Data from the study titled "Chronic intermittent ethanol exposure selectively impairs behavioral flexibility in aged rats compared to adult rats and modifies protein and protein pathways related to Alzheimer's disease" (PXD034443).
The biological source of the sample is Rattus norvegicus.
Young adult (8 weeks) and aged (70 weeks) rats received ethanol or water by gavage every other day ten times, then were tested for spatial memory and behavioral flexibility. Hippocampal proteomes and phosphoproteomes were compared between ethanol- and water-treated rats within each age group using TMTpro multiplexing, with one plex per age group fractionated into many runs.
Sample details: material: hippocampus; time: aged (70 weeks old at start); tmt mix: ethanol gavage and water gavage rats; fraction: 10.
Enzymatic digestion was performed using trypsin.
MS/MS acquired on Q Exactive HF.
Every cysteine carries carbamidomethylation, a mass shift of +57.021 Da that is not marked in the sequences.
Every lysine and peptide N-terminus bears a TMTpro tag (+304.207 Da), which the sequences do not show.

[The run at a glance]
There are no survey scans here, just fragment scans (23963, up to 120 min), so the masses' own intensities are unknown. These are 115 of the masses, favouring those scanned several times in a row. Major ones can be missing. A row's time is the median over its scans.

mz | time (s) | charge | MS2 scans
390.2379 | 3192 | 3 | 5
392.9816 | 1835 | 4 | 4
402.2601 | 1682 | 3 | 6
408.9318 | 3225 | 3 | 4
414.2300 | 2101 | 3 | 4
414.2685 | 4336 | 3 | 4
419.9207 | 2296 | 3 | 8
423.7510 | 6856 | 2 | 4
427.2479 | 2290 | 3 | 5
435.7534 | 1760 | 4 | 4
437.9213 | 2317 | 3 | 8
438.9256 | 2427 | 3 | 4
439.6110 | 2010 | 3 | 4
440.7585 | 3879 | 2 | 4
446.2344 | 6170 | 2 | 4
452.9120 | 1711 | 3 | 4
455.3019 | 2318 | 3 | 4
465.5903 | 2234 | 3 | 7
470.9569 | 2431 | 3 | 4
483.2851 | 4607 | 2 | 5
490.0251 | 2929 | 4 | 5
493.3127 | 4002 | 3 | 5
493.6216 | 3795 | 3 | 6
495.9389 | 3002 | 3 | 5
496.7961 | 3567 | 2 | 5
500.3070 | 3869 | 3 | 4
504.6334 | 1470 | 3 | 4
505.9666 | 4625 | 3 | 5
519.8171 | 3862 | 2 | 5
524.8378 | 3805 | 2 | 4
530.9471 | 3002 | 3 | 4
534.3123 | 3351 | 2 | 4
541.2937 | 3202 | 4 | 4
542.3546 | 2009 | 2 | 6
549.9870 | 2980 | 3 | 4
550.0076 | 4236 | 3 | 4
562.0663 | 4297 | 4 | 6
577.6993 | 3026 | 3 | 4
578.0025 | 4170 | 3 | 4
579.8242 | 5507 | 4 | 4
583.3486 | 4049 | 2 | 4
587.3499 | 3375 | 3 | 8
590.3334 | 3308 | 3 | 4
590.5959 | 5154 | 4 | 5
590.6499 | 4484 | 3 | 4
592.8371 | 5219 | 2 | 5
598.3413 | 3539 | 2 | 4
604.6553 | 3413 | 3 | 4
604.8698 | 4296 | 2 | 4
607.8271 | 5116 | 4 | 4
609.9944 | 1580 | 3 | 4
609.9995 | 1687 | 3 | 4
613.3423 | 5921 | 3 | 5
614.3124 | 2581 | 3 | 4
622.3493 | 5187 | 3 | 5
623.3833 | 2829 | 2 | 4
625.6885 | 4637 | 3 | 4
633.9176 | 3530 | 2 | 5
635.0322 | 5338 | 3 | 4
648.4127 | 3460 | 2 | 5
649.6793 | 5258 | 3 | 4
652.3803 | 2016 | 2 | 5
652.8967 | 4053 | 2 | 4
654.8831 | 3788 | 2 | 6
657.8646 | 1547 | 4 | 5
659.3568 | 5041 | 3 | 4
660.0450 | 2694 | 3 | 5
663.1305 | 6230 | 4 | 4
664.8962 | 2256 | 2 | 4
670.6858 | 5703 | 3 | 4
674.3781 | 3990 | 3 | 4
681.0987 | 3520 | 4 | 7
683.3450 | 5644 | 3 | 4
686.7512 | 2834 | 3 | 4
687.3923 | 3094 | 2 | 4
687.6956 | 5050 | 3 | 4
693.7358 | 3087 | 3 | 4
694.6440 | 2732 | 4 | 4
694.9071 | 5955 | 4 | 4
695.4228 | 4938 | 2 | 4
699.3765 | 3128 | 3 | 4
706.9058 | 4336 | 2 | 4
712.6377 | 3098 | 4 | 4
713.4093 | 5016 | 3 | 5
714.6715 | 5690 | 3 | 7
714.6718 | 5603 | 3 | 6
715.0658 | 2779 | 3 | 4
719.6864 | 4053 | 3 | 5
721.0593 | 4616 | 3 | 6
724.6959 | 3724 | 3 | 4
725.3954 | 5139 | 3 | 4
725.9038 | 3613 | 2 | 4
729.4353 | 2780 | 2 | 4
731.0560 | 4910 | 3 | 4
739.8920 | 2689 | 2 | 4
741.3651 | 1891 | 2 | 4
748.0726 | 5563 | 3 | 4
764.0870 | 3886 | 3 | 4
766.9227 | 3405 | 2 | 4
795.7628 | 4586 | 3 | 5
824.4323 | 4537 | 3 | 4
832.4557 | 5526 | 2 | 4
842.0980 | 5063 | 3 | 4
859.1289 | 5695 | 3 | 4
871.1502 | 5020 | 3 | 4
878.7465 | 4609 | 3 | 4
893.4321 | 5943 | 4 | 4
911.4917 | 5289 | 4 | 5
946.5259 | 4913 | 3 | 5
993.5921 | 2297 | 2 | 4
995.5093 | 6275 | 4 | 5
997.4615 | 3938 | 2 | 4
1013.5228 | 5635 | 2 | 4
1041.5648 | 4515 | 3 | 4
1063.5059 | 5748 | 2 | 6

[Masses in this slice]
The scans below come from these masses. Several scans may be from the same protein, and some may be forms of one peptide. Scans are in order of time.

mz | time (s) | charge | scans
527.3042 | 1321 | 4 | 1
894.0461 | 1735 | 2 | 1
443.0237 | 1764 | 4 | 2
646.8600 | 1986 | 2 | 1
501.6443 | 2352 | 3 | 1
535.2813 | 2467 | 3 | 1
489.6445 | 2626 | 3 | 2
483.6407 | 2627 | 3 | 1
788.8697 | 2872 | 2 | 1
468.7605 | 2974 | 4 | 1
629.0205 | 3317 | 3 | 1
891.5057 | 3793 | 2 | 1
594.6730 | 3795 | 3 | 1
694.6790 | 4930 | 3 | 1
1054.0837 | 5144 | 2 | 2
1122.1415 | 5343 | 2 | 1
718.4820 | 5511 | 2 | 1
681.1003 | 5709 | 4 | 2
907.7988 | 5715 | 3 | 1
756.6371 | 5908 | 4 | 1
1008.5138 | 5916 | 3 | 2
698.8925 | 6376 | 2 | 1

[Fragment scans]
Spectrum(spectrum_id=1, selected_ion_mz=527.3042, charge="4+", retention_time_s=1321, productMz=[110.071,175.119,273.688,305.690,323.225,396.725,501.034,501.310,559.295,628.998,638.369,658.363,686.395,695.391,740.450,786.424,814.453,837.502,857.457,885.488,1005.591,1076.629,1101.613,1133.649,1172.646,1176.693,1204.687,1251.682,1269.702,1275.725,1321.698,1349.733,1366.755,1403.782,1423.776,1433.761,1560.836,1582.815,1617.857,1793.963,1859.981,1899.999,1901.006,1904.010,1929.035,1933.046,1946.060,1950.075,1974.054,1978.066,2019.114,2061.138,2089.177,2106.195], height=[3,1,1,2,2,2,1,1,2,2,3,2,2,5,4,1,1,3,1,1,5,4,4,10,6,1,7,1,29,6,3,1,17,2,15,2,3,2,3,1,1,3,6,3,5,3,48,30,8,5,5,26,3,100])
Labelled peaks: none made
Peptide: none found

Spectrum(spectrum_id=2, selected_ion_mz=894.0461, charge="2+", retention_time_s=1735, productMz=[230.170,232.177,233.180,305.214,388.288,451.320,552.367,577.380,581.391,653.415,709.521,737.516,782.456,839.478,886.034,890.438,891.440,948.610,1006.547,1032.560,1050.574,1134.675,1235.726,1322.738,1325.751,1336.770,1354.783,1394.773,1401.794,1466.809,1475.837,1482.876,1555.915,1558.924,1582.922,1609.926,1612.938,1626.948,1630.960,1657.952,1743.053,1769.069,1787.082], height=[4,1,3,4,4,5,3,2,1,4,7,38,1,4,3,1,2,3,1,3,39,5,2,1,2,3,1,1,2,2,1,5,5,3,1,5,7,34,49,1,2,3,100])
Labelled peaks:
| m/z | ion |
|---|---|
| 305.214 | tag ion |
| 451.320 | y1+ |
| 552.367 | y2+ |
| 653.415 | y3+ |
| 709.521 | a1+ |
| 737.516 | b1+ |
| 782.456 | y4+ |
| 839.478 | y5+ |
| 948.610 | b3+ |
| 1032.560 | y7-H2O+ |
| 1050.574 | y7+ |
| 1134.675 | b5+ |
| 1235.726 | b6+ |
| 1336.770 | b7+ |
| 1787.082 | prec+ |
Peptide: KPNGETTK
Assignment confidence: firm
Source protein: Sodium/calcium exchanger 1 (Slc8a1, Q01728)

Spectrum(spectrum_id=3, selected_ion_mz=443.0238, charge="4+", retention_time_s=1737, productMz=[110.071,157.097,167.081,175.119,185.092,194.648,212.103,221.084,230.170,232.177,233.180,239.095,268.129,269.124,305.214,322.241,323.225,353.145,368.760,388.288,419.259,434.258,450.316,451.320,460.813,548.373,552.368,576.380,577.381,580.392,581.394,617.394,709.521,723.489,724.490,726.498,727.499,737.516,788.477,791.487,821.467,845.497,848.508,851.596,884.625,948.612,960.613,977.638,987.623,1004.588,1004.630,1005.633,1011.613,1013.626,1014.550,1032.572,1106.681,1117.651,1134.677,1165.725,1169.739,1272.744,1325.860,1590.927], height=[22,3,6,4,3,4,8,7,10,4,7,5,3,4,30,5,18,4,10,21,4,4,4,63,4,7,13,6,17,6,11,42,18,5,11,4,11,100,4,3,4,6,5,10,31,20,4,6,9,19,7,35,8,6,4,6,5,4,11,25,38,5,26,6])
Relative to scan 2, this peptide measures about 18.01 Da lighter. The peaks in common include that scan's b1+, b3+, b5+, y1+ and y2+. Moved by the same mass: scan 2's y5+ to 821.467, y7+ to 1032.572.
Labelled peaks:
| m/z | ion |
|---|---|
| 157.097 | int(T(-h2o)T-CO) |
| 167.081 | int(T(-h2o)T-H2O) |
| 185.092 | int(T(-h2o)T) |
| 212.103 | int(PN) |
| 269.124 | int(PNG) |
| 305.214 | tag ion |
| 451.320 | y1+ |
| 552.368 | y2+ |
| 617.394 | y3-H2O+ |
| 709.521 | a1+ |
| 737.516 | b1+ |
| 821.467 | y5+ |
| 948.612 | b3+ |
| 977.638 | a4+ |
| 987.623 | b4-H2O+ |
| 1005.633 | b4+ |
| 1014.550 | y7-H2O+ |
| 1032.572 | y7+ |
| 1106.681 | a5+ |
| 1117.651 | b5-NH3+ |
| 1134.677 | b5+ |
Peptide: KPNGET(-h2o)TK
Assignment confidence: good
Source protein: Sodium/calcium exchanger 1 (Slc8a1, Q01728)

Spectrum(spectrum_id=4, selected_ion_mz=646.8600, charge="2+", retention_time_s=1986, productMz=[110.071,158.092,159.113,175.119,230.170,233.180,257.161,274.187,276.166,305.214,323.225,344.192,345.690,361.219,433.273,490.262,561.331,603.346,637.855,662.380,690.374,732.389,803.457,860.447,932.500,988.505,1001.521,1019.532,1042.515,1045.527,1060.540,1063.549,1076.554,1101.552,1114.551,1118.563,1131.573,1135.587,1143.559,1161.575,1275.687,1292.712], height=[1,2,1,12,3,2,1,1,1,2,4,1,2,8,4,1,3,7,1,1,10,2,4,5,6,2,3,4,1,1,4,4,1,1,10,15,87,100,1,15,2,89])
Labelled peaks:
| m/z | ion |
|---|---|
| 158.092 | y1-NH3+ |
| 175.119 | y1+ |
| 257.161 | y2-NH3+ |
| 274.187 | y2+ |
| 305.214 | tag ion |
| 344.192 | y3-NH3+ |
| 361.219 | y3+ |
| 433.273 | b1+ |
| 490.262 | y4+ |
| 561.331 | b2+ |
| 603.346 | y5+ |
| 637.855 | prec-H2O++ |
| 662.380 | a3+ |
| 690.374 | b3+ |
| 732.389 | y6+ |
| 803.457 | b4+ |
| 860.447 | y7+ |
| 932.500 | b5+ |
| 1001.521 | b6-H2O+ |
| 1019.532 | b6+ |
| 1292.712 | prec+ |
Peptide: QQELESVR
Assignment confidence: firm
Source protein: Switching B-cell complex subunit SWAP70 (Swap70, D3ZRE7)

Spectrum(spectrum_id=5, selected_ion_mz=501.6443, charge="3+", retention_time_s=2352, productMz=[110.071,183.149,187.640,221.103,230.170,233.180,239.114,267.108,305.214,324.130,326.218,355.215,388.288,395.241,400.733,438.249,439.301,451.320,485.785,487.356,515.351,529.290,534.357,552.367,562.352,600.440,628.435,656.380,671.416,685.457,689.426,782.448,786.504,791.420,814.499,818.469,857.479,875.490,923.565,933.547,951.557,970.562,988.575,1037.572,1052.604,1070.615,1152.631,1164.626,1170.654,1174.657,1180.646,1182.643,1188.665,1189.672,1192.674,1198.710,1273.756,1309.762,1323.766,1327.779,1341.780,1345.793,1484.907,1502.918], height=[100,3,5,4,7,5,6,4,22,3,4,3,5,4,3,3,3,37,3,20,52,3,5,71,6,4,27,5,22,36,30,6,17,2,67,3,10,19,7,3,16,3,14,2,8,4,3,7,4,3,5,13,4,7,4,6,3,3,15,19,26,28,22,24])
Labelled peaks:
| m/z | ion |
|---|---|
| 110.071 | imm(H) |
| 221.103 | int(HT-H2O) |
| 239.114 | int(HT) |
| 267.108 | int(EH) |
| 305.214 | tag ion |
| 324.130 | int(GEH) |
| 400.733 | y4-H2O++ |
| 438.249 | y5++ |
| 451.320 | y1+ |
| 485.785 | y6-H2O++ |
| 487.356 | a2+ |
| 515.351 | b2+ |
| 534.357 | y2-H2O+ |
| 552.367 | y2+ |
| 600.440 | a3+ |
| 628.435 | b3+ |
| 671.416 | y3-H2O+ |
| 685.457 | b4+ |
| 689.426 | y3+ |
| 786.504 | a5+ |
| 814.499 | b5+ |
| 818.469 | y4+ |
| 857.479 | y5-H2O+ |
| 875.490 | y5+ |
| 923.565 | a6+ |
| 933.547 | b6-H2O+ |
| 951.557 | b6+ |
| 970.562 | y6-H2O+ |
| 988.575 | y6+ |
| 1052.604 | b7+ |
| 1502.918 | prec+ |
Peptide: PILGEHTK
Assignment confidence: firm
Source protein: Sodium/calcium exchanger 1 (Slc8a1, Q01728)

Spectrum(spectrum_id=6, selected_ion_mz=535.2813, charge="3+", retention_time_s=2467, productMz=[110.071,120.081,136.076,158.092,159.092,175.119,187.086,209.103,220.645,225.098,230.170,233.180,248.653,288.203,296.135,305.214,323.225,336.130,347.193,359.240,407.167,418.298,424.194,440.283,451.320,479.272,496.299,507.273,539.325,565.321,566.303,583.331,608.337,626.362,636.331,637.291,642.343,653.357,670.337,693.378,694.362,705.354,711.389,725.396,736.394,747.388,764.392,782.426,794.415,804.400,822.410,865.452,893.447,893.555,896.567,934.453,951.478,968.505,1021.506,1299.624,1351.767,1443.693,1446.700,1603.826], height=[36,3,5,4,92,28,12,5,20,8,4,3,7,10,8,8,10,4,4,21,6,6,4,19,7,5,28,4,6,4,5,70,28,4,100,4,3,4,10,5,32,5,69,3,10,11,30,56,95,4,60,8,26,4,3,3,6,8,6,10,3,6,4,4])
Labelled peaks:
| m/z | ion |
|---|---|
| 110.071 | imm(H) |
| 136.076 | imm(Y) |
| 158.092 | y1-NH3+ |
| 159.092 | imm(W) |
| 175.119 | y1+ |
| 209.103 | int(HA) |
| 225.098 | int(SH) |
| 248.653 | y4++ |
| 288.203 | y2+ |
| 296.135 | int(SHA) |
| 305.214 | tag ion |
| 347.193 | y6-H2O++ |
| 359.240 | y3+ |
| 424.194 | int(AQSH) |
| 479.272 | y4-NH3+ |
| 496.299 | y4+ |
| 565.321 | y5-H2O+ |
| 566.303 | y5-NH3+ |
| 583.331 | y5+ |
| 608.337 | a3+ |
| 636.331 | b3+ |
| 693.378 | y6-H2O+ |
| 694.362 | y6-NH3+ |
| 711.389 | y6+ |
| 782.426 | y7+ |
| 794.415 | a4+ |
| 804.400 | b4-H2O+ |
| 822.410 | b4+ |
| 865.452 | a5+ |
| 893.447 | b5+ |
| 951.478 | y8-NH3+ |
| 968.505 | y8+ |
| 1021.506 | b6+ |
| 1603.826 | prec+ |
Peptide: Q(-nh3)GYWAQSHALR
Assignment confidence: fair
Source protein: TBC1 domain family member 24 (Tbc1d24, A0A0G2K5B0), if the peptide is right

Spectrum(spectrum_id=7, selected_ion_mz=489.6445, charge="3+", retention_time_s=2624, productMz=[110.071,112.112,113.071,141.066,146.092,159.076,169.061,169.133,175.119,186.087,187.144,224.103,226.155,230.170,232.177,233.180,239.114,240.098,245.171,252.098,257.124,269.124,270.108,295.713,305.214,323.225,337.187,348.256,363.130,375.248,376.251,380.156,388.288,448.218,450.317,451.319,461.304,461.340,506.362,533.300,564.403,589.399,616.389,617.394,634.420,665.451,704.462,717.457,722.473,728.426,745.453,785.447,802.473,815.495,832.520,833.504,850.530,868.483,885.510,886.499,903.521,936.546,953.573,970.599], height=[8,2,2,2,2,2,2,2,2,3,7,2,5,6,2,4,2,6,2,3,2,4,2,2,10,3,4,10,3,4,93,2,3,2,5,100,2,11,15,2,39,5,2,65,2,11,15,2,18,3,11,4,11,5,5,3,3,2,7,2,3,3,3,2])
Labelled peaks:
| m/z | ion |
|---|---|
| 141.066 | int(GT-H2O) |
| 159.076 | int(GT) |
| 186.087 | int(QG) |
| 257.124 | int(QQ) |
| 305.214 | tag ion |
| 348.256 | a1+ |
| 376.251 | b1+ |
| 451.319 | y1+ |
| 461.340 | a2+ |
| 564.403 | y2+ |
| 589.399 | a3+ |
| 617.394 | b3+ |
| 665.451 | y3+ |
| 704.462 | y4-H2O+ |
| 717.457 | a4+ |
| 722.473 | y4+ |
| 728.426 | b4-NH3+ |
| 745.453 | b4+ |
| 785.447 | b5-NH3+ |
| 802.473 | b5+ |
| 832.520 | y5-H2O+ |
| 833.504 | y5-NH3+ |
| 850.530 | y5+ |
| 885.510 | b6-H2O+ |
| 886.499 | b6-NH3+ |
| 903.521 | b6+ |
Peptide: AIQQGTIK
Assignment confidence: firm
Source protein: Retinoid-inducible serine carboxypeptidase (Scpep1, Q920A6)

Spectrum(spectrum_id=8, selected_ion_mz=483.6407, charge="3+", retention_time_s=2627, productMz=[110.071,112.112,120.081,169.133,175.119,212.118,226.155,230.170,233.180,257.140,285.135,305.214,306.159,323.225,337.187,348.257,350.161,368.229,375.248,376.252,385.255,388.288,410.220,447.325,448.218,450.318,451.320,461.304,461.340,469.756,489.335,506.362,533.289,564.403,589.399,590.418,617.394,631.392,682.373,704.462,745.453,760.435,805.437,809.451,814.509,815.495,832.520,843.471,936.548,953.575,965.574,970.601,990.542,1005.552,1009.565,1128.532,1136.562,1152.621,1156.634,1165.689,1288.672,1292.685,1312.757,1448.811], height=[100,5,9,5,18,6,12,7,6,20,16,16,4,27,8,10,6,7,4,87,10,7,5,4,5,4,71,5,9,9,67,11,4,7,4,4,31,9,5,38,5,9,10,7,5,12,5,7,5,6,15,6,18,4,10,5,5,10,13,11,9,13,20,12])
Relative to scan 7, this peptide measures about 18.01 Da lighter. Recurring here: scan 7's b1+, b3+, b4+, y1+ and y2+. Moved by the same mass: scan 7's y4+ to 704.462, y5+ to 832.520.
Labelled peaks:
| m/z | ion |
|---|---|
| 305.214 | tag ion |
| 348.257 | a1+ |
| 376.252 | b1+ |
| 451.320 | y1+ |
| 461.340 | a2+ |
| 489.335 | b2+ |
| 564.403 | y2+ |
| 589.399 | a3+ |
| 617.394 | b3+ |
| 704.462 | y4+ |
| 745.453 | b4+ |
| 814.509 | y5-H2O+ |
| 815.495 | y5-NH3+ |
| 832.520 | y5+ |
Peptide: AIQQGT(-h2o)IK
Assignment confidence: good
Source protein: Retinoid-inducible serine carboxypeptidase (Scpep1, Q920A6)

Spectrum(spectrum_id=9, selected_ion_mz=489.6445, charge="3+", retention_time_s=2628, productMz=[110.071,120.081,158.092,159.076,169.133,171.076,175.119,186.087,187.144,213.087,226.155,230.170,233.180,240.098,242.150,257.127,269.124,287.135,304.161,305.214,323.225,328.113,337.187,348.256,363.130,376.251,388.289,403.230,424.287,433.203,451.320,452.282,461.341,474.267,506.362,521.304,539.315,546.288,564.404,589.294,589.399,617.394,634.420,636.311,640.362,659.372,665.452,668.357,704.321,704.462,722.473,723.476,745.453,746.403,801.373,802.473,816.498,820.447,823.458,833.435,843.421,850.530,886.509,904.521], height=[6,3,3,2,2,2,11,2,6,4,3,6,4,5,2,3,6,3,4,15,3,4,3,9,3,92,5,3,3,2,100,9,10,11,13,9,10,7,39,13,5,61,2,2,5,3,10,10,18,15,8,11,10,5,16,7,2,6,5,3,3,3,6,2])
The same precursor as scan 7 and at about the same time. The peaks in common include scan 7's b3+, b4+, b5+, y1+, y2+, y3+, y4+ and y5+.
Labelled peaks:
| m/z | ion |
|---|---|
| 158.092 | int(QG-CO) |
| 159.076 | int(GT) |
| 186.087 | int(QG) |
| 242.150 | int(IQ) |
| 257.127 | int(QQ) |
| 269.124 | int(QGT-H2O) |
| 287.135 | int(QGT) |
| 305.214 | tag ion |
| 348.256 | a1+ |
| 376.251 | b1+ |
| 451.320 | y1+ |
| 461.341 | a2+ |
| 564.404 | y2+ |
| 589.399 | a3+ |
| 617.394 | b3+ |
| 665.452 | y3+ |
| 704.462 | y4-H2O+ |
| 722.473 | y4+ |
| 745.453 | b4+ |
| 802.473 | b5+ |
| 850.530 | y5+ |
Peptide: AIQQGTIK
Assignment confidence: firm
Source protein: Retinoid-inducible serine carboxypeptidase (Scpep1, Q920A6)

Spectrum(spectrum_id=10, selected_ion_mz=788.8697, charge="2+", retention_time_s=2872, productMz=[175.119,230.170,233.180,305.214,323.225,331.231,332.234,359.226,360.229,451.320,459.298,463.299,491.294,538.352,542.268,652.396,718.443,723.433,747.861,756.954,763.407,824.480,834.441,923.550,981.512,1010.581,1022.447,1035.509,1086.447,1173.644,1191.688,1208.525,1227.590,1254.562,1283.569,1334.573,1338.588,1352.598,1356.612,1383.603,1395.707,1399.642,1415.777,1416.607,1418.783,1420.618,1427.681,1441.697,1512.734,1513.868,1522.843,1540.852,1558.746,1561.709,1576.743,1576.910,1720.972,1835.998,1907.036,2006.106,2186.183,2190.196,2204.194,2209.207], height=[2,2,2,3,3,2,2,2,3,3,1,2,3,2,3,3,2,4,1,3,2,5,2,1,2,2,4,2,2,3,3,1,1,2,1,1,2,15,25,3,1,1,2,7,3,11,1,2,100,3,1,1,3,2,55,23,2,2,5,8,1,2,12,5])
Labelled peaks:
| m/z | ion |
|---|---|
| 175.119 | y1+ |
| 305.214 | tag ion |
| 463.299 | a1+ |
| 491.294 | b1+ |
| 763.407 | b4+ |
| 834.441 | b5+ |
| 981.512 | b6+ |
| 1022.447 | y9-CH4SO+ |
| 1086.447 | y9+ |
Peptide: WGSQAFCNM(ox)R
Assignment confidence: good
Source protein: Cytoplasmic aconitate hydratase (Aco1, Q63270)

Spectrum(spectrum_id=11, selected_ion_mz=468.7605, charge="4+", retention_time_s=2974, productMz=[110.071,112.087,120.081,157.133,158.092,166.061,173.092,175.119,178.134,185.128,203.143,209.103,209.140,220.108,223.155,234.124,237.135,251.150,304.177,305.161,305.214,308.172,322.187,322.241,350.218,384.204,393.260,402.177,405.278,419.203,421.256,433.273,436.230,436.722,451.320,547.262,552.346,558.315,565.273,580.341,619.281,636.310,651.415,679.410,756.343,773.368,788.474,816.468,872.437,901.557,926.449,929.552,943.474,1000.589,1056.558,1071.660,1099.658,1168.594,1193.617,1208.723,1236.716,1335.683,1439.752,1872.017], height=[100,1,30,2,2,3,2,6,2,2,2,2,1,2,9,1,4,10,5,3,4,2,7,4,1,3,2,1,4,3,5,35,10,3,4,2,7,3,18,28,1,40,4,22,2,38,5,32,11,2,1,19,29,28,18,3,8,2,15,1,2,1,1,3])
Labelled peaks:
| m/z | ion |
|---|---|
| 110.071 | imm(H) |
| 112.087 | imm(R-NH3) |
| 120.081 | imm(F) |
| 157.133 | int(LA-CO) |
| 158.092 | y1-NH3+ |
| 175.119 | y1+ |
| 185.128 | int(LA) |
| 209.103 | int(HA) |
| 209.140 | int(VH-CO) |
| 223.155 | int(HL-CO) |
| 237.135 | int(VH) |
| 251.150 | int(HL) |
| 304.177 | y2-H2O+ |
| 305.161 | y2-NH3+ |
| 305.214 | tag ion |
| 308.172 | int(AVH) |
| 322.187 | y2+ |
| 350.218 | int(VHL) |
| 384.204 | int(FVH) |
| 405.278 | a1+ |
| 419.203 | y3-NH3+ |
| 421.256 | int(VHLA) |
| 433.273 | b1+ |
| 436.230 | y3+ |
| 436.722 | y7++ |
| 547.262 | y4-H2O+ |
| 552.346 | a2+ |
| 565.273 | y4+ |
| 580.341 | b2+ |
| 619.281 | y5-NH3+ |
| 636.310 | y5+ |
| 651.415 | a3+ |
| 679.410 | b3+ |
| 756.343 | y6-NH3+ |
| 773.368 | y6+ |
| 788.474 | a4+ |
| 816.468 | b4+ |
| 872.437 | y7+ |
| 901.557 | a5+ |
| 926.449 | y8-NH3+ |
| 929.552 | b5+ |
| 943.474 | y8+ |
| 1000.589 | b6+ |
| 1056.558 | y9+ |
| 1071.660 | a7+ |
| 1099.658 | b7+ |
| 1193.617 | y10+ |
| 1208.723 | a8+ |
| 1236.716 | b8+ |
| 1439.752 | y12+ |
| 1872.017 | prec+ |
Peptide: QFVHLAVHAENFR
Assignment confidence: firm
Source protein: TBC1 domain family member 24 (Tbc1d24, A0A0G2K5B0)

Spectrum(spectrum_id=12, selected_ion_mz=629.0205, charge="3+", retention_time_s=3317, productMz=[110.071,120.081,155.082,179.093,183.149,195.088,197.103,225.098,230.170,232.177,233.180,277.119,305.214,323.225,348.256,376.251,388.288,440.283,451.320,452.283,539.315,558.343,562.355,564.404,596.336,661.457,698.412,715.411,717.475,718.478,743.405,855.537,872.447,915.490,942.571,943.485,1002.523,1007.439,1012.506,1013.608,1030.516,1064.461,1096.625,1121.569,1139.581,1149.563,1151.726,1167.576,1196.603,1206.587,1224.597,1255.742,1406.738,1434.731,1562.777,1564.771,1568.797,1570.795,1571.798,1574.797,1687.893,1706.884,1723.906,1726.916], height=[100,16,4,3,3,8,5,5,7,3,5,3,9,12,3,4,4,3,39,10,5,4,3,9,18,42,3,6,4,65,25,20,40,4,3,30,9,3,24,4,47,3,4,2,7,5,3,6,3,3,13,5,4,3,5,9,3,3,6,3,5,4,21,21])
Labelled peaks:
| m/z | ion |
|---|---|
| 110.071 | imm(H) |
| 120.081 | imm(F) |
| 155.082 | int(GP) |
| 195.088 | int(HG) |
| 197.103 | int(SH-CO) |
| 225.098 | int(SH) |
| 277.119 | int(FE) |
| 305.214 | tag ion |
| 451.320 | y1+ |
| 452.283 | b1+ |
| 539.315 | b2+ |
| 564.404 | y2+ |
| 596.336 | b3+ |
| 661.457 | y3+ |
| 715.411 | a4+ |
| 718.478 | y4+ |
| 743.405 | b4+ |
| 855.537 | y5+ |
| 872.447 | b5+ |
| 915.490 | a6+ |
| 942.571 | y6+ |
| 943.485 | b6+ |
| 1002.523 | a7+ |
| 1012.506 | b7-H2O+ |
| 1013.608 | y7+ |
| 1030.516 | b7+ |
| 1139.581 | a8+ |
| 1149.563 | b8-H2O+ |
| 1167.576 | b8+ |
| 1196.603 | a9+ |
| 1206.587 | b9-H2O+ |
| 1224.597 | b9+ |
| 1406.738 | a11+ |
| 1434.731 | b11+ |
Peptide: FSGFEASHGPIK
Assignment confidence: firm
Source protein: protein-tyrosine-phosphatase (Ptprj, A0A0G2JXZ9)

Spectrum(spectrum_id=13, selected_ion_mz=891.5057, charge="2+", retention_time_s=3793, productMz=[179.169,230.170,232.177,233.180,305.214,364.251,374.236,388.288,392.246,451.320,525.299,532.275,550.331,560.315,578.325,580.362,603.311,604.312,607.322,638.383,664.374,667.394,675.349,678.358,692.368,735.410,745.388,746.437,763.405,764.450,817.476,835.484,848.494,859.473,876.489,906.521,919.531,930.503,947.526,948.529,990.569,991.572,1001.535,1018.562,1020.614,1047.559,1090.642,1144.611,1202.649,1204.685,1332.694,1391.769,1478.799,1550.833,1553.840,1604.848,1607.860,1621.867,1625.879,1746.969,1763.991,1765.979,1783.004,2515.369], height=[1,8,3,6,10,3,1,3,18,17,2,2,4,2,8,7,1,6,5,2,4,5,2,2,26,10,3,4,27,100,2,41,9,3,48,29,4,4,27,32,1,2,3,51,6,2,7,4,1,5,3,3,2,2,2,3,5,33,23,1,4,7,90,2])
Labelled peaks:
| m/z | ion |
|---|---|
| 305.214 | tag ion |
| 364.251 | a1+ |
| 392.246 | b1+ |
| 451.320 | y1+ |
| 550.331 | a2+ |
| 560.315 | b2-H2O+ |
| 578.325 | b2+ |
| 580.362 | y2+ |
| 664.374 | a3+ |
| 667.394 | y3+ |
| 692.368 | b3+ |
| 735.410 | a4+ |
| 745.388 | b4-H2O+ |
| 746.437 | y4-H2O+ |
| 763.405 | b4+ |
| 764.450 | y4+ |
| 817.476 | y5-H2O+ |
| 835.484 | y5+ |
| 848.494 | a5+ |
| 876.489 | b5+ |
| 906.521 | y6+ |
| 919.531 | a6+ |
| 930.503 | b6-NH3+ |
| 947.526 | b6+ |
| 948.529 | b6+ isotope |
| 990.569 | a7+ |
| 1001.535 | b7-NH3+ |
| 1018.562 | b7+ |
| 1090.642 | y8+ |
| 1202.649 | b9+ |
| 1204.685 | y9+ |
Peptide: SWNALAAPSEK
Assignment confidence: firm
Source protein: Cytoplasmic aconitate hydratase (Aco1, Q63270)

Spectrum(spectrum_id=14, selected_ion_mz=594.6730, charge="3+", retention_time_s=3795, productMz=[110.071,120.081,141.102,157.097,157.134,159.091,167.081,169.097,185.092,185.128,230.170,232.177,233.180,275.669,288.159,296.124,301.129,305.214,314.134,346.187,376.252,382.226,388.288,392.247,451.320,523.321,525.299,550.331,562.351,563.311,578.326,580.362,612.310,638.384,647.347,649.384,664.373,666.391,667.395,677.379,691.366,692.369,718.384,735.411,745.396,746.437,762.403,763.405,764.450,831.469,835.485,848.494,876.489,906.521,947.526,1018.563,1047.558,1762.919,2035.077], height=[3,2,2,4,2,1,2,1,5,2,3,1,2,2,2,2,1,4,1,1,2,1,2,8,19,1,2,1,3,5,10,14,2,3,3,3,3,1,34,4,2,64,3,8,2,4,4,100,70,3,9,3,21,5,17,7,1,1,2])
The same neutral mass as scan 13, in a different charge state and at about the same time. The peaks in common include that scan's b6+, b7+, y1+, y2+, y3+, y4+, y5+ and y6+.
Labelled peaks:
| m/z | ion |
|---|---|
| 141.102 | int(AP-CO) |
| 157.097 | int(PS-CO) |
| 157.134 | int(AL-CO) |
| 159.091 | imm(W) |
| 167.081 | int(PS-H2O) |
| 169.097 | int(AP) |
| 185.092 | int(PS) |
| 185.128 | int(AL) |
| 296.124 | int(PSE-H2O) |
| 301.129 | int(WN) |
| 305.214 | tag ion |
| 314.134 | int(PSE) |
| 392.247 | b1+ |
| 451.320 | y1+ |
| 550.331 | a2+ |
| 562.351 | y2-H2O+ |
| 578.326 | b2+ |
| 580.362 | y2+ |
| 649.384 | y3-H2O+ |
| 664.373 | a3+ |
| 667.395 | y3+ |
| 692.369 | b3+ |
| 735.411 | a4+ |
| 745.396 | b4-H2O+ |
| 746.437 | y4-H2O+ |
| 763.405 | b4+ |
| 764.450 | y4+ |
| 835.485 | y5+ |
| 848.494 | a5+ |
| 876.489 | b5+ |
| 906.521 | y6+ |
| 947.526 | b6+ |
| 1018.563 | b7+ |
Peptide: SWNALAAPSEK
Assignment confidence: firm
Source protein: Cytoplasmic aconitate hydratase (Aco1, Q63270)

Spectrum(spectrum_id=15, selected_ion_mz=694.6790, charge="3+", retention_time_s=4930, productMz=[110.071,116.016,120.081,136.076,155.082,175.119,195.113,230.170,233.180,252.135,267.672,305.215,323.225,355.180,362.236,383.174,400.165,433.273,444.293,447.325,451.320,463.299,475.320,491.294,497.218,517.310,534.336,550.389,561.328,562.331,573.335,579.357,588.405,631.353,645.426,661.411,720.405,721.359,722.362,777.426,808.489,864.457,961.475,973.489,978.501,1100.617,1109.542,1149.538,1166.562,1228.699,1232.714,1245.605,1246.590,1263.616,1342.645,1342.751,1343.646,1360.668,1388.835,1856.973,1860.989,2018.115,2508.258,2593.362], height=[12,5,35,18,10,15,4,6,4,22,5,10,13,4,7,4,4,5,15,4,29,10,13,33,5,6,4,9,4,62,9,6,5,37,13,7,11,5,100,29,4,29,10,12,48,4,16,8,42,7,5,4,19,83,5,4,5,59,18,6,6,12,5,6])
Labelled peaks:
| m/z | ion |
|---|---|
| 120.081 | imm(F) |
| 155.082 | int(PG) |
| 175.119 | y1+ |
| 195.113 | int(PP) |
| 252.135 | int(PPG) |
| 305.215 | tag ion |
| 383.174 | int(PPGM) |
| 400.165 | int(PGMN) |
| 444.293 | y4+ |
| 463.299 | a1+ |
| 491.294 | b1+ |
| 497.218 | int(PPGMN) |
| 534.336 | a2+ |
| 562.331 | b2+ |
| 573.335 | y5+ |
| 720.405 | y6+ |
| 722.362 | b3+ |
| 777.426 | y7+ |
| 864.457 | y8+ |
| 961.475 | y9-NH3+ |
| 973.489 | b6+ |
| 978.501 | y9+ |
| 1109.542 | y10+ |
| 1149.538 | y11-NH3+ |
| 1166.562 | y11+ |
| 1245.605 | y12-H2O+ |
| 1246.590 | y12-NH3+ |
| 1263.616 | y12+ |
| 1342.645 | y13-H2O+ |
| 1343.646 | y13-NH3+ |
| 1360.668 | y13+ |
Peptide: WACPPGMNSGFELGVR
Assignment confidence: firm
Source protein: protein-tyrosine-phosphatase (Ptprj, A0A0G2JXZ9)

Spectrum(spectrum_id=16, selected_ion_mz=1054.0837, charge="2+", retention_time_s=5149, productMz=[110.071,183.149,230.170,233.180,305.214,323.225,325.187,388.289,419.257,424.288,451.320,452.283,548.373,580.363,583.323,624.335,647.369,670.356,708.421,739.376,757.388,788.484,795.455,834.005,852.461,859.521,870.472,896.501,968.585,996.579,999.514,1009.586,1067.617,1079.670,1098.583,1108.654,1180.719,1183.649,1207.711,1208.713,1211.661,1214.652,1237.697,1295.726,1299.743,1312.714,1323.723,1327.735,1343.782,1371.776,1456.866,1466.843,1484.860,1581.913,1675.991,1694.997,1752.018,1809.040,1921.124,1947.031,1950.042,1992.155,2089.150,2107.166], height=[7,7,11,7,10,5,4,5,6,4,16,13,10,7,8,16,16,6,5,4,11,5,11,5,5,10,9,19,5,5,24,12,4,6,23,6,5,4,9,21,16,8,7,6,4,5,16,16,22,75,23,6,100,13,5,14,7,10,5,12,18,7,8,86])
Labelled peaks:
| m/z | ion |
|---|---|
| 305.214 | tag ion |
| 424.288 | a1+ |
| 451.320 | y1+ |
| 452.283 | b1+ |
| 580.363 | y2+ |
| 583.323 | b2+ |
| 670.356 | b3+ |
| 708.421 | y3+ |
| 739.376 | b4-H2O+ |
| 757.388 | b4+ |
| 795.455 | y4+ |
| 852.461 | b5-H2O+ |
| 870.472 | b5+ |
| 896.501 | y5+ |
| 999.514 | b6+ |
| 1009.586 | y6+ |
| 1098.583 | b7+ |
| 1108.654 | y7+ |
| 1211.661 | b8+ |
| 1237.697 | y8+ |
| 1312.714 | b9+ |
| 2107.166 | prec+ |
Peptide: FMSSIEVITSQEK
Assignment confidence: firm
Source protein: Sodium/calcium exchanger 1 (Slc8a1, Q01728)

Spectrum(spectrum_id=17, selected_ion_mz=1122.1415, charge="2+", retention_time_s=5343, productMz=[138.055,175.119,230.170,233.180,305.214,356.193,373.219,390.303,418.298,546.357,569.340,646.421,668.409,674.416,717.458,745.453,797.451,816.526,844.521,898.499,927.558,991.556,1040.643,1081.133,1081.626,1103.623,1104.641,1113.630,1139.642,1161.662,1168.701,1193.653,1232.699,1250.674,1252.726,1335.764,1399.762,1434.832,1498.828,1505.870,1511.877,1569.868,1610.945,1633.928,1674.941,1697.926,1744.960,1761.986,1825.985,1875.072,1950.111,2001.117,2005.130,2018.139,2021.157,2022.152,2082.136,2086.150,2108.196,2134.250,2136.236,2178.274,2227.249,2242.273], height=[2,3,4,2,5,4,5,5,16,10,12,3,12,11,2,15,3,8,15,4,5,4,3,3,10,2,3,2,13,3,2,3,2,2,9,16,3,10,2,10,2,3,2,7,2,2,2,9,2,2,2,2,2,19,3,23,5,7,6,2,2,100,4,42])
Labelled peaks:
| m/z | ion |
|---|---|
| 175.119 | y1+ |
| 305.214 | tag ion |
| 356.193 | y3-NH3+ |
| 373.219 | y3+ |
| 390.303 | a1+ |
| 418.298 | b1+ |
| 546.357 | b2+ |
| 569.340 | y5+ |
| 646.421 | a3+ |
| 668.409 | y6+ |
| 674.416 | b3+ |
| 717.458 | a4+ |
| 745.453 | b4+ |
| 797.451 | y7+ |
| 816.526 | a5+ |
| 844.521 | b5+ |
| 898.499 | y8+ |
| 927.558 | b6-CH4SO+ |
| 991.556 | b6+ |
| 1040.643 | b7-CH4SO+ |
| 1104.641 | b7+ |
| 1113.630 | prec-NH3++ |
| 1139.642 | y11+ |
| 1161.662 | b8+ |
| 1168.701 | b9-CH4SO+ |
| 1232.699 | b9+ |
| 1252.726 | y12+ |
| 1335.764 | y13-CH4SO+ |
| 1399.762 | y13+ |
| 1434.832 | y14-CH4SO+ |
| 1498.828 | y14+ |
| 1505.870 | y15-CH4SO+ |
| 1511.877 | b12-CH4SO+ |
| 1569.868 | y15+ |
| 1610.945 | b13-CH4SO+ |
| 1633.928 | y16-CH4SO+ |
| 1674.941 | b13+ |
| 1697.926 | y16+ |
| 1761.986 | y17-CH4SO+ |
| 1825.985 | y17+ |
| 1950.111 | b16-H2O+ |
Peptide: LQQAVM(ox)LGALTEVPVPTR
Assignment confidence: firm
Source protein: Electrogenic sodium bicarbonate cotransporter 1 (Slc4a4, Q9JI66)

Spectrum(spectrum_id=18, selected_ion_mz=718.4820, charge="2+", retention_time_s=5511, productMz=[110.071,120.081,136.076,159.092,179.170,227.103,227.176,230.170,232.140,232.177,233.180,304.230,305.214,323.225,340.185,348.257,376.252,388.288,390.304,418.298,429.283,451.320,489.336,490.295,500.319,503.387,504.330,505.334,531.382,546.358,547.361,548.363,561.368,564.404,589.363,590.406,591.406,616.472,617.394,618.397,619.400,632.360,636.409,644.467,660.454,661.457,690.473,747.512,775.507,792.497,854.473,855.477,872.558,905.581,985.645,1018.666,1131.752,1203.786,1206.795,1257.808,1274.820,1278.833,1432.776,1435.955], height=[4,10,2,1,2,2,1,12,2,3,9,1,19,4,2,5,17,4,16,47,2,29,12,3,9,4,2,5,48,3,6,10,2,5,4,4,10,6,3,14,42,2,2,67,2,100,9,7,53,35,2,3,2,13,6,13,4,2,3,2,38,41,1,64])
Labelled peaks:
| m/z | ion |
|---|---|
| 227.176 | int(LL) |
| 305.214 | tag ion |
| 390.304 | a1+ |
| 418.298 | b1+ |
| 451.320 | y1+ |
| 503.387 | a2+ |
| 531.382 | b2+ |
| 564.404 | y2+ |
| 616.472 | a3+ |
| 644.467 | b3+ |
| 661.457 | y3+ |
| 747.512 | a4+ |
| 775.507 | b4+ |
| 792.497 | y4+ |
| 872.558 | b5+ |
| 905.581 | y5+ |
| 985.645 | b6+ |
| 1018.666 | y6+ |
| 1435.955 | prec+ |
Peptide: LLLMPLK
Assignment confidence: firm
Source protein: Electrogenic sodium bicarbonate cotransporter 1 (Slc4a4, Q9JI66)

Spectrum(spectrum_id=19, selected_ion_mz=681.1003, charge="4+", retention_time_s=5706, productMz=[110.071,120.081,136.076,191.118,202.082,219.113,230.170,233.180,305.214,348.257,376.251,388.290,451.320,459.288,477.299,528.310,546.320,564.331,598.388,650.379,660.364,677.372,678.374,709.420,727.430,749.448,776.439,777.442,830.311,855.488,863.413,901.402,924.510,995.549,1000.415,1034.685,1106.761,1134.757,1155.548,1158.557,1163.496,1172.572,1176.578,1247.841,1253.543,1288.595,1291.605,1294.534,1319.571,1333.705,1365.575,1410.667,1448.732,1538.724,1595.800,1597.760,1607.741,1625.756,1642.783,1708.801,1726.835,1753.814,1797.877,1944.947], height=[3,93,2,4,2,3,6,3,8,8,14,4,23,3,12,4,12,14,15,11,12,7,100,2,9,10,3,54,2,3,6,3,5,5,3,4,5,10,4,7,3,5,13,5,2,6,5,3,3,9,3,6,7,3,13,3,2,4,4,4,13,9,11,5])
Labelled peaks:
| m/z | ion |
|---|---|
| 120.081 | imm(F) |
| 191.118 | int(FA-CO) |
| 202.082 | int(SN) |
| 219.113 | int(FA) |
| 305.214 | tag ion |
| 348.257 | a1+ |
| 376.251 | b1+ |
| 451.320 | y1+ |
| 459.288 | b2-H2O+ |
| 477.299 | b2+ |
| 546.320 | b3-H2O+ |
| 564.331 | b3+ |
| 598.388 | y2+ |
| 650.379 | a4+ |
| 660.364 | b4-H2O+ |
| 678.374 | b4+ |
| 709.420 | y3-H2O+ |
| 727.430 | y3+ |
| 749.448 | a5+ |
| 777.442 | b5+ |
| 855.488 | y4+ |
| 924.510 | b6+ |
| 995.549 | b7+ |
| 1410.667 | b10+ |
| 1448.732 | y9+ |
| 1538.724 | b11+ |
| 1595.800 | y10+ |
| 1597.760 | a12+ |
| 1607.741 | b12-H2O+ |
| 1625.756 | b12+ |
| 1726.835 | y11+ |
| 1753.814 | b13+ |
| 1797.877 | y12+ |
| 1944.947 | y13+ |
Peptide: ATSNVFAMFDQSQIQEFK and a sodium ion in place of a proton (+21.982 Da), position not fixed by the fragments
Assignment confidence: good
Source protein: Myosin regulatory light chain RLC-A (Rlc-a, P13832) (or a close relative)

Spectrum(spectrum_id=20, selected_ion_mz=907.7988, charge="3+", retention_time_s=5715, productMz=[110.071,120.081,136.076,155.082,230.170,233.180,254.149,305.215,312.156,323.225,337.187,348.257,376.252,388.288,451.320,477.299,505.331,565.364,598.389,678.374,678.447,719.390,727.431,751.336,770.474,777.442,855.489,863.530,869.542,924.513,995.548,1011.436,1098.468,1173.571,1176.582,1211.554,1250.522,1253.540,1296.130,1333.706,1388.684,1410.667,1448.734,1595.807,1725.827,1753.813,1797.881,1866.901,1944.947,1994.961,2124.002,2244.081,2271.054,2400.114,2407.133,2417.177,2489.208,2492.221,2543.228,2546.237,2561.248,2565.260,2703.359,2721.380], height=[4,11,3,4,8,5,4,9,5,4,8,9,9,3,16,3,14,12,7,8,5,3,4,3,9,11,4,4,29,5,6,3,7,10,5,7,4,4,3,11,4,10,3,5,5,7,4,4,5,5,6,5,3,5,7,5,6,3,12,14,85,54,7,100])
The same neutral mass as scan 19, at another charge and at about the same time. Shared peaks include that scan's y1+, y2+, y3+, y4+, y9+, y10+, y12+ and y13+.
Labelled peaks:
| m/z | ion |
|---|---|
| 120.081 | imm(F) |
| 305.215 | tag ion |
| 348.257 | a1+ |
| 376.252 | b1+ |
| 451.320 | y1+ |
| 477.299 | b2+ |
| 598.389 | y2+ |
| 678.374 | b4+ |
| 727.431 | y3+ |
| 777.442 | b5+ |
| 855.489 | y4+ |
| 924.513 | b6+ |
| 995.548 | b7+ |
| 1173.571 | y17++ |
| 1410.667 | b10+ |
| 1448.734 | y9+ |
| 1595.807 | y10+ |
| 1725.827 | a13+ |
| 1753.813 | b13+ |
| 1797.881 | y12+ |
| 1866.901 | b14+ |
| 1944.947 | y13+ |
| 1994.961 | b15+ |
| 2124.002 | b16+ |
| 2271.054 | b17+ |
| 2721.380 | prec+ |
Peptide: ATSNVFAMFDQSQIQEFK with a sodium ion in place of a proton (+21.982 Da); the site is not settled
Assignment confidence: good
Source protein: Myosin regulatory light chain RLC-A (Rlc-a, P13832) (or a close relative)

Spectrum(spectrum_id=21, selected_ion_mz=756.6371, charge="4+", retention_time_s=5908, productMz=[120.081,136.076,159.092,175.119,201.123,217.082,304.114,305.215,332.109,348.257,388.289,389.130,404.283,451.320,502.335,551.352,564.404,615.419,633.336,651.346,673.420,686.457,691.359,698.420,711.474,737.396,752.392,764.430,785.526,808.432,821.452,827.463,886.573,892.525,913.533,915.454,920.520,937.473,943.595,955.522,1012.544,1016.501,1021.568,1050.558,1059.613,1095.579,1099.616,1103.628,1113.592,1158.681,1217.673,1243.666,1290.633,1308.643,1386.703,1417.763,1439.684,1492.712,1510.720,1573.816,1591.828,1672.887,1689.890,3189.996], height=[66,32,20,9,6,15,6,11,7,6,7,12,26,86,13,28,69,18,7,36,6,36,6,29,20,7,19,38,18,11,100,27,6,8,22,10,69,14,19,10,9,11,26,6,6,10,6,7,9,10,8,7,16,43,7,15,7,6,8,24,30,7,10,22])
Labelled peaks:
| m/z | ion |
|---|---|
| 120.081 | imm(F) |
| 136.076 | imm(Y) |
| 175.119 | y1+ |
| 305.215 | tag ion |
| 404.283 | b1+ |
| 502.335 | y4+ |
| 551.352 | b2+ |
| 615.419 | y5+ |
| 686.457 | y6+ |
| 698.420 | b3+ |
| 785.526 | y7+ |
| 827.463 | b4+ |
| 886.573 | y8+ |
| 943.595 | y9+ |
| 955.522 | b5+ |
| 1012.544 | b6+ |
| 1095.579 | b7-H2O+ |
| 1103.628 | y10+ |
| 1113.592 | b7+ |
| 1217.673 | y11+ |
| 1386.703 | b9-H2O+ |
Peptide: VFFEQGTYQCLENCGTVALTIIR
Assignment confidence: firm
Source protein: Sodium/calcium exchanger 1 (Slc8a1, Q01728)

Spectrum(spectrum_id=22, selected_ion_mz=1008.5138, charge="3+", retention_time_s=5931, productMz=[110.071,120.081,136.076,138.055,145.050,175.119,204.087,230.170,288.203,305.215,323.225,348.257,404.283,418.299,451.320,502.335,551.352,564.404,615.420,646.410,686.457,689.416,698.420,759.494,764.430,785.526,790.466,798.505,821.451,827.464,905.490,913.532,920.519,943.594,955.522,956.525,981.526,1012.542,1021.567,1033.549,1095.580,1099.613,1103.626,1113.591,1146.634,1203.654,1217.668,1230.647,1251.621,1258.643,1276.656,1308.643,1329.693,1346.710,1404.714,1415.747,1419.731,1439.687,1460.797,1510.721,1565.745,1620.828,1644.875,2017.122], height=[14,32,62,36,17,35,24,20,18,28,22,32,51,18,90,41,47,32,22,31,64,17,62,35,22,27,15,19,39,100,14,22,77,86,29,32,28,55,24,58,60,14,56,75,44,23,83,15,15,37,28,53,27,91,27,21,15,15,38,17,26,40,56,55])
Same neutral mass as scan 21, in a different charge state and at about the same time. Shared peaks include that scan's y1+, y4+, y5+, y6+, y7+, y9+, y10+ and y11+.
Labelled peaks:
| m/z | ion |
|---|---|
| 120.081 | imm(F) |
| 136.076 | imm(Y) |
| 175.119 | y1+ |
| 288.203 | y2+ |
| 305.215 | tag ion |
| 404.283 | b1+ |
| 502.335 | y4+ |
| 551.352 | b2+ |
| 615.420 | y5+ |
| 686.457 | y6+ |
| 698.420 | b3+ |
| 785.526 | y7+ |
| 827.464 | b4+ |
| 943.594 | y9+ |
| 955.522 | b5+ |
| 956.525 | b5+ isotope |
| 1012.542 | b6+ |
| 1095.580 | b7-H2O+ |
| 1103.626 | y10+ |
| 1113.591 | b7+ |
| 1217.668 | y11+ |
| 1258.643 | b8-H2O+ |
| 1276.656 | b8+ |
| 1329.693 | y12-NH3+ |
| 1346.710 | y12+ |
| 1404.714 | b9+ |
Peptide: VFFEQGTYQCLENCGTVALTIIR
Assignment confidence: firm
Source protein: Sodium/calcium exchanger 1 (Slc8a1, Q01728)

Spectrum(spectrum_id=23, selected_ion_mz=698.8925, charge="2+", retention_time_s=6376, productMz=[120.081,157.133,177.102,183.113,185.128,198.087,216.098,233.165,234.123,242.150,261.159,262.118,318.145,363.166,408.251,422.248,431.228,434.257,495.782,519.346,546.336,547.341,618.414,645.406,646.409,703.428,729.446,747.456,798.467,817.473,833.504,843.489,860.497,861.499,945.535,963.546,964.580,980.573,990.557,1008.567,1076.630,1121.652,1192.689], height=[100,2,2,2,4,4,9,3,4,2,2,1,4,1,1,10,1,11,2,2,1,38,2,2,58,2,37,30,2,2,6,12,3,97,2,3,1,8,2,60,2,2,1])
Labelled peaks: none made
Peptide: unassigned

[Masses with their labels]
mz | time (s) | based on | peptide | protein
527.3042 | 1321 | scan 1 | unknown | -
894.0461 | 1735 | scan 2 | KPNGETTK | Slc8a1
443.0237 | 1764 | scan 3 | KPNGET(-h2o)TK | Slc8a1
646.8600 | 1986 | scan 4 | QQELESVR | Swap70
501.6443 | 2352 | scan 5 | PILGEHTK | Slc8a1
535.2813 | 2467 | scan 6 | Q(-nh3)GYWAQSHALR (uncertain) | Tbc1d24, if the peptide is right
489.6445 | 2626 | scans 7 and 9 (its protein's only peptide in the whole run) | AIQQGTIK | Scpep1 (rests on one peptide)
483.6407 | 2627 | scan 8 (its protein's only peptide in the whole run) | AIQQGT(-h2o)IK | Scpep1 (rests on one peptide)
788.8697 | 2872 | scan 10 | WGSQAFCNM(ox)R | Aco1
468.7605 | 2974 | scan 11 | QFVHLAVHAENFR | Tbc1d24
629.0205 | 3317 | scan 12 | FSGFEASHGPIK | Ptprj
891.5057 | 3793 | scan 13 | SWNALAAPSEK | Aco1
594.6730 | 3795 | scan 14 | SWNALAAPSEK | Aco1
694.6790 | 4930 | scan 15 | WACPPGMNSGFELGVR | Ptprj
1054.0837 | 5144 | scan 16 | FMSSIEVITSQEK | Slc8a1
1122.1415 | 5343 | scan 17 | LQQAVM(ox)LGALTEVPVPTR | Slc4a4
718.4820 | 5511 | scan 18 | LLLMPLK | Slc4a4
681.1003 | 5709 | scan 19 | ATSNVFAMFDQSQIQEFK and a sodium ion in place of a proton (+21.982 Da), position not fixed by the fragments | Rlc-a (or a close relative)
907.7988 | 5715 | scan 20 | ATSNVFAMFDQSQIQEFK with a sodium ion in place of a proton (+21.982 Da); the site is not settled | Rlc-a (or a close relative)
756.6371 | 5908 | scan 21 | VFFEQGTYQCLENCGTVALTIIR | Slc8a1
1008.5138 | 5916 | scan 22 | VFFEQGTYQCLENCGTVALTIIR | Slc8a1
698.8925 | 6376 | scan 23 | unknown | -

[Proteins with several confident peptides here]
- Scans 2, 3, 5, 16, 21 and 22: 4 peptides of Sodium/calcium exchanger 1 (Slc8a1, Q01728). These scans cover residues 96-108, 114-121, 406-428 and 702-709 of its 971 residues.
- Scans 10, 13 and 14: 2 peptides of Cytoplasmic aconitate hydratase (Aco1, Q63270). These scans cover residues 159-168 and 622-632 of its 889 residues.
- Scans 12 and 15: 2 peptides of protein-tyrosine-phosphatase (Ptprj, A0A0G2JXZ9). These scans cover residues 756-771 and 853-864 of its 1353 residues.
- Scans 17 and 18: 2 peptides of Electrogenic sodium bicarbonate cotransporter 1 (Slc4a4, Q9JI66). These scans cover residues 305-322 and 928-934 of its 1079 residues.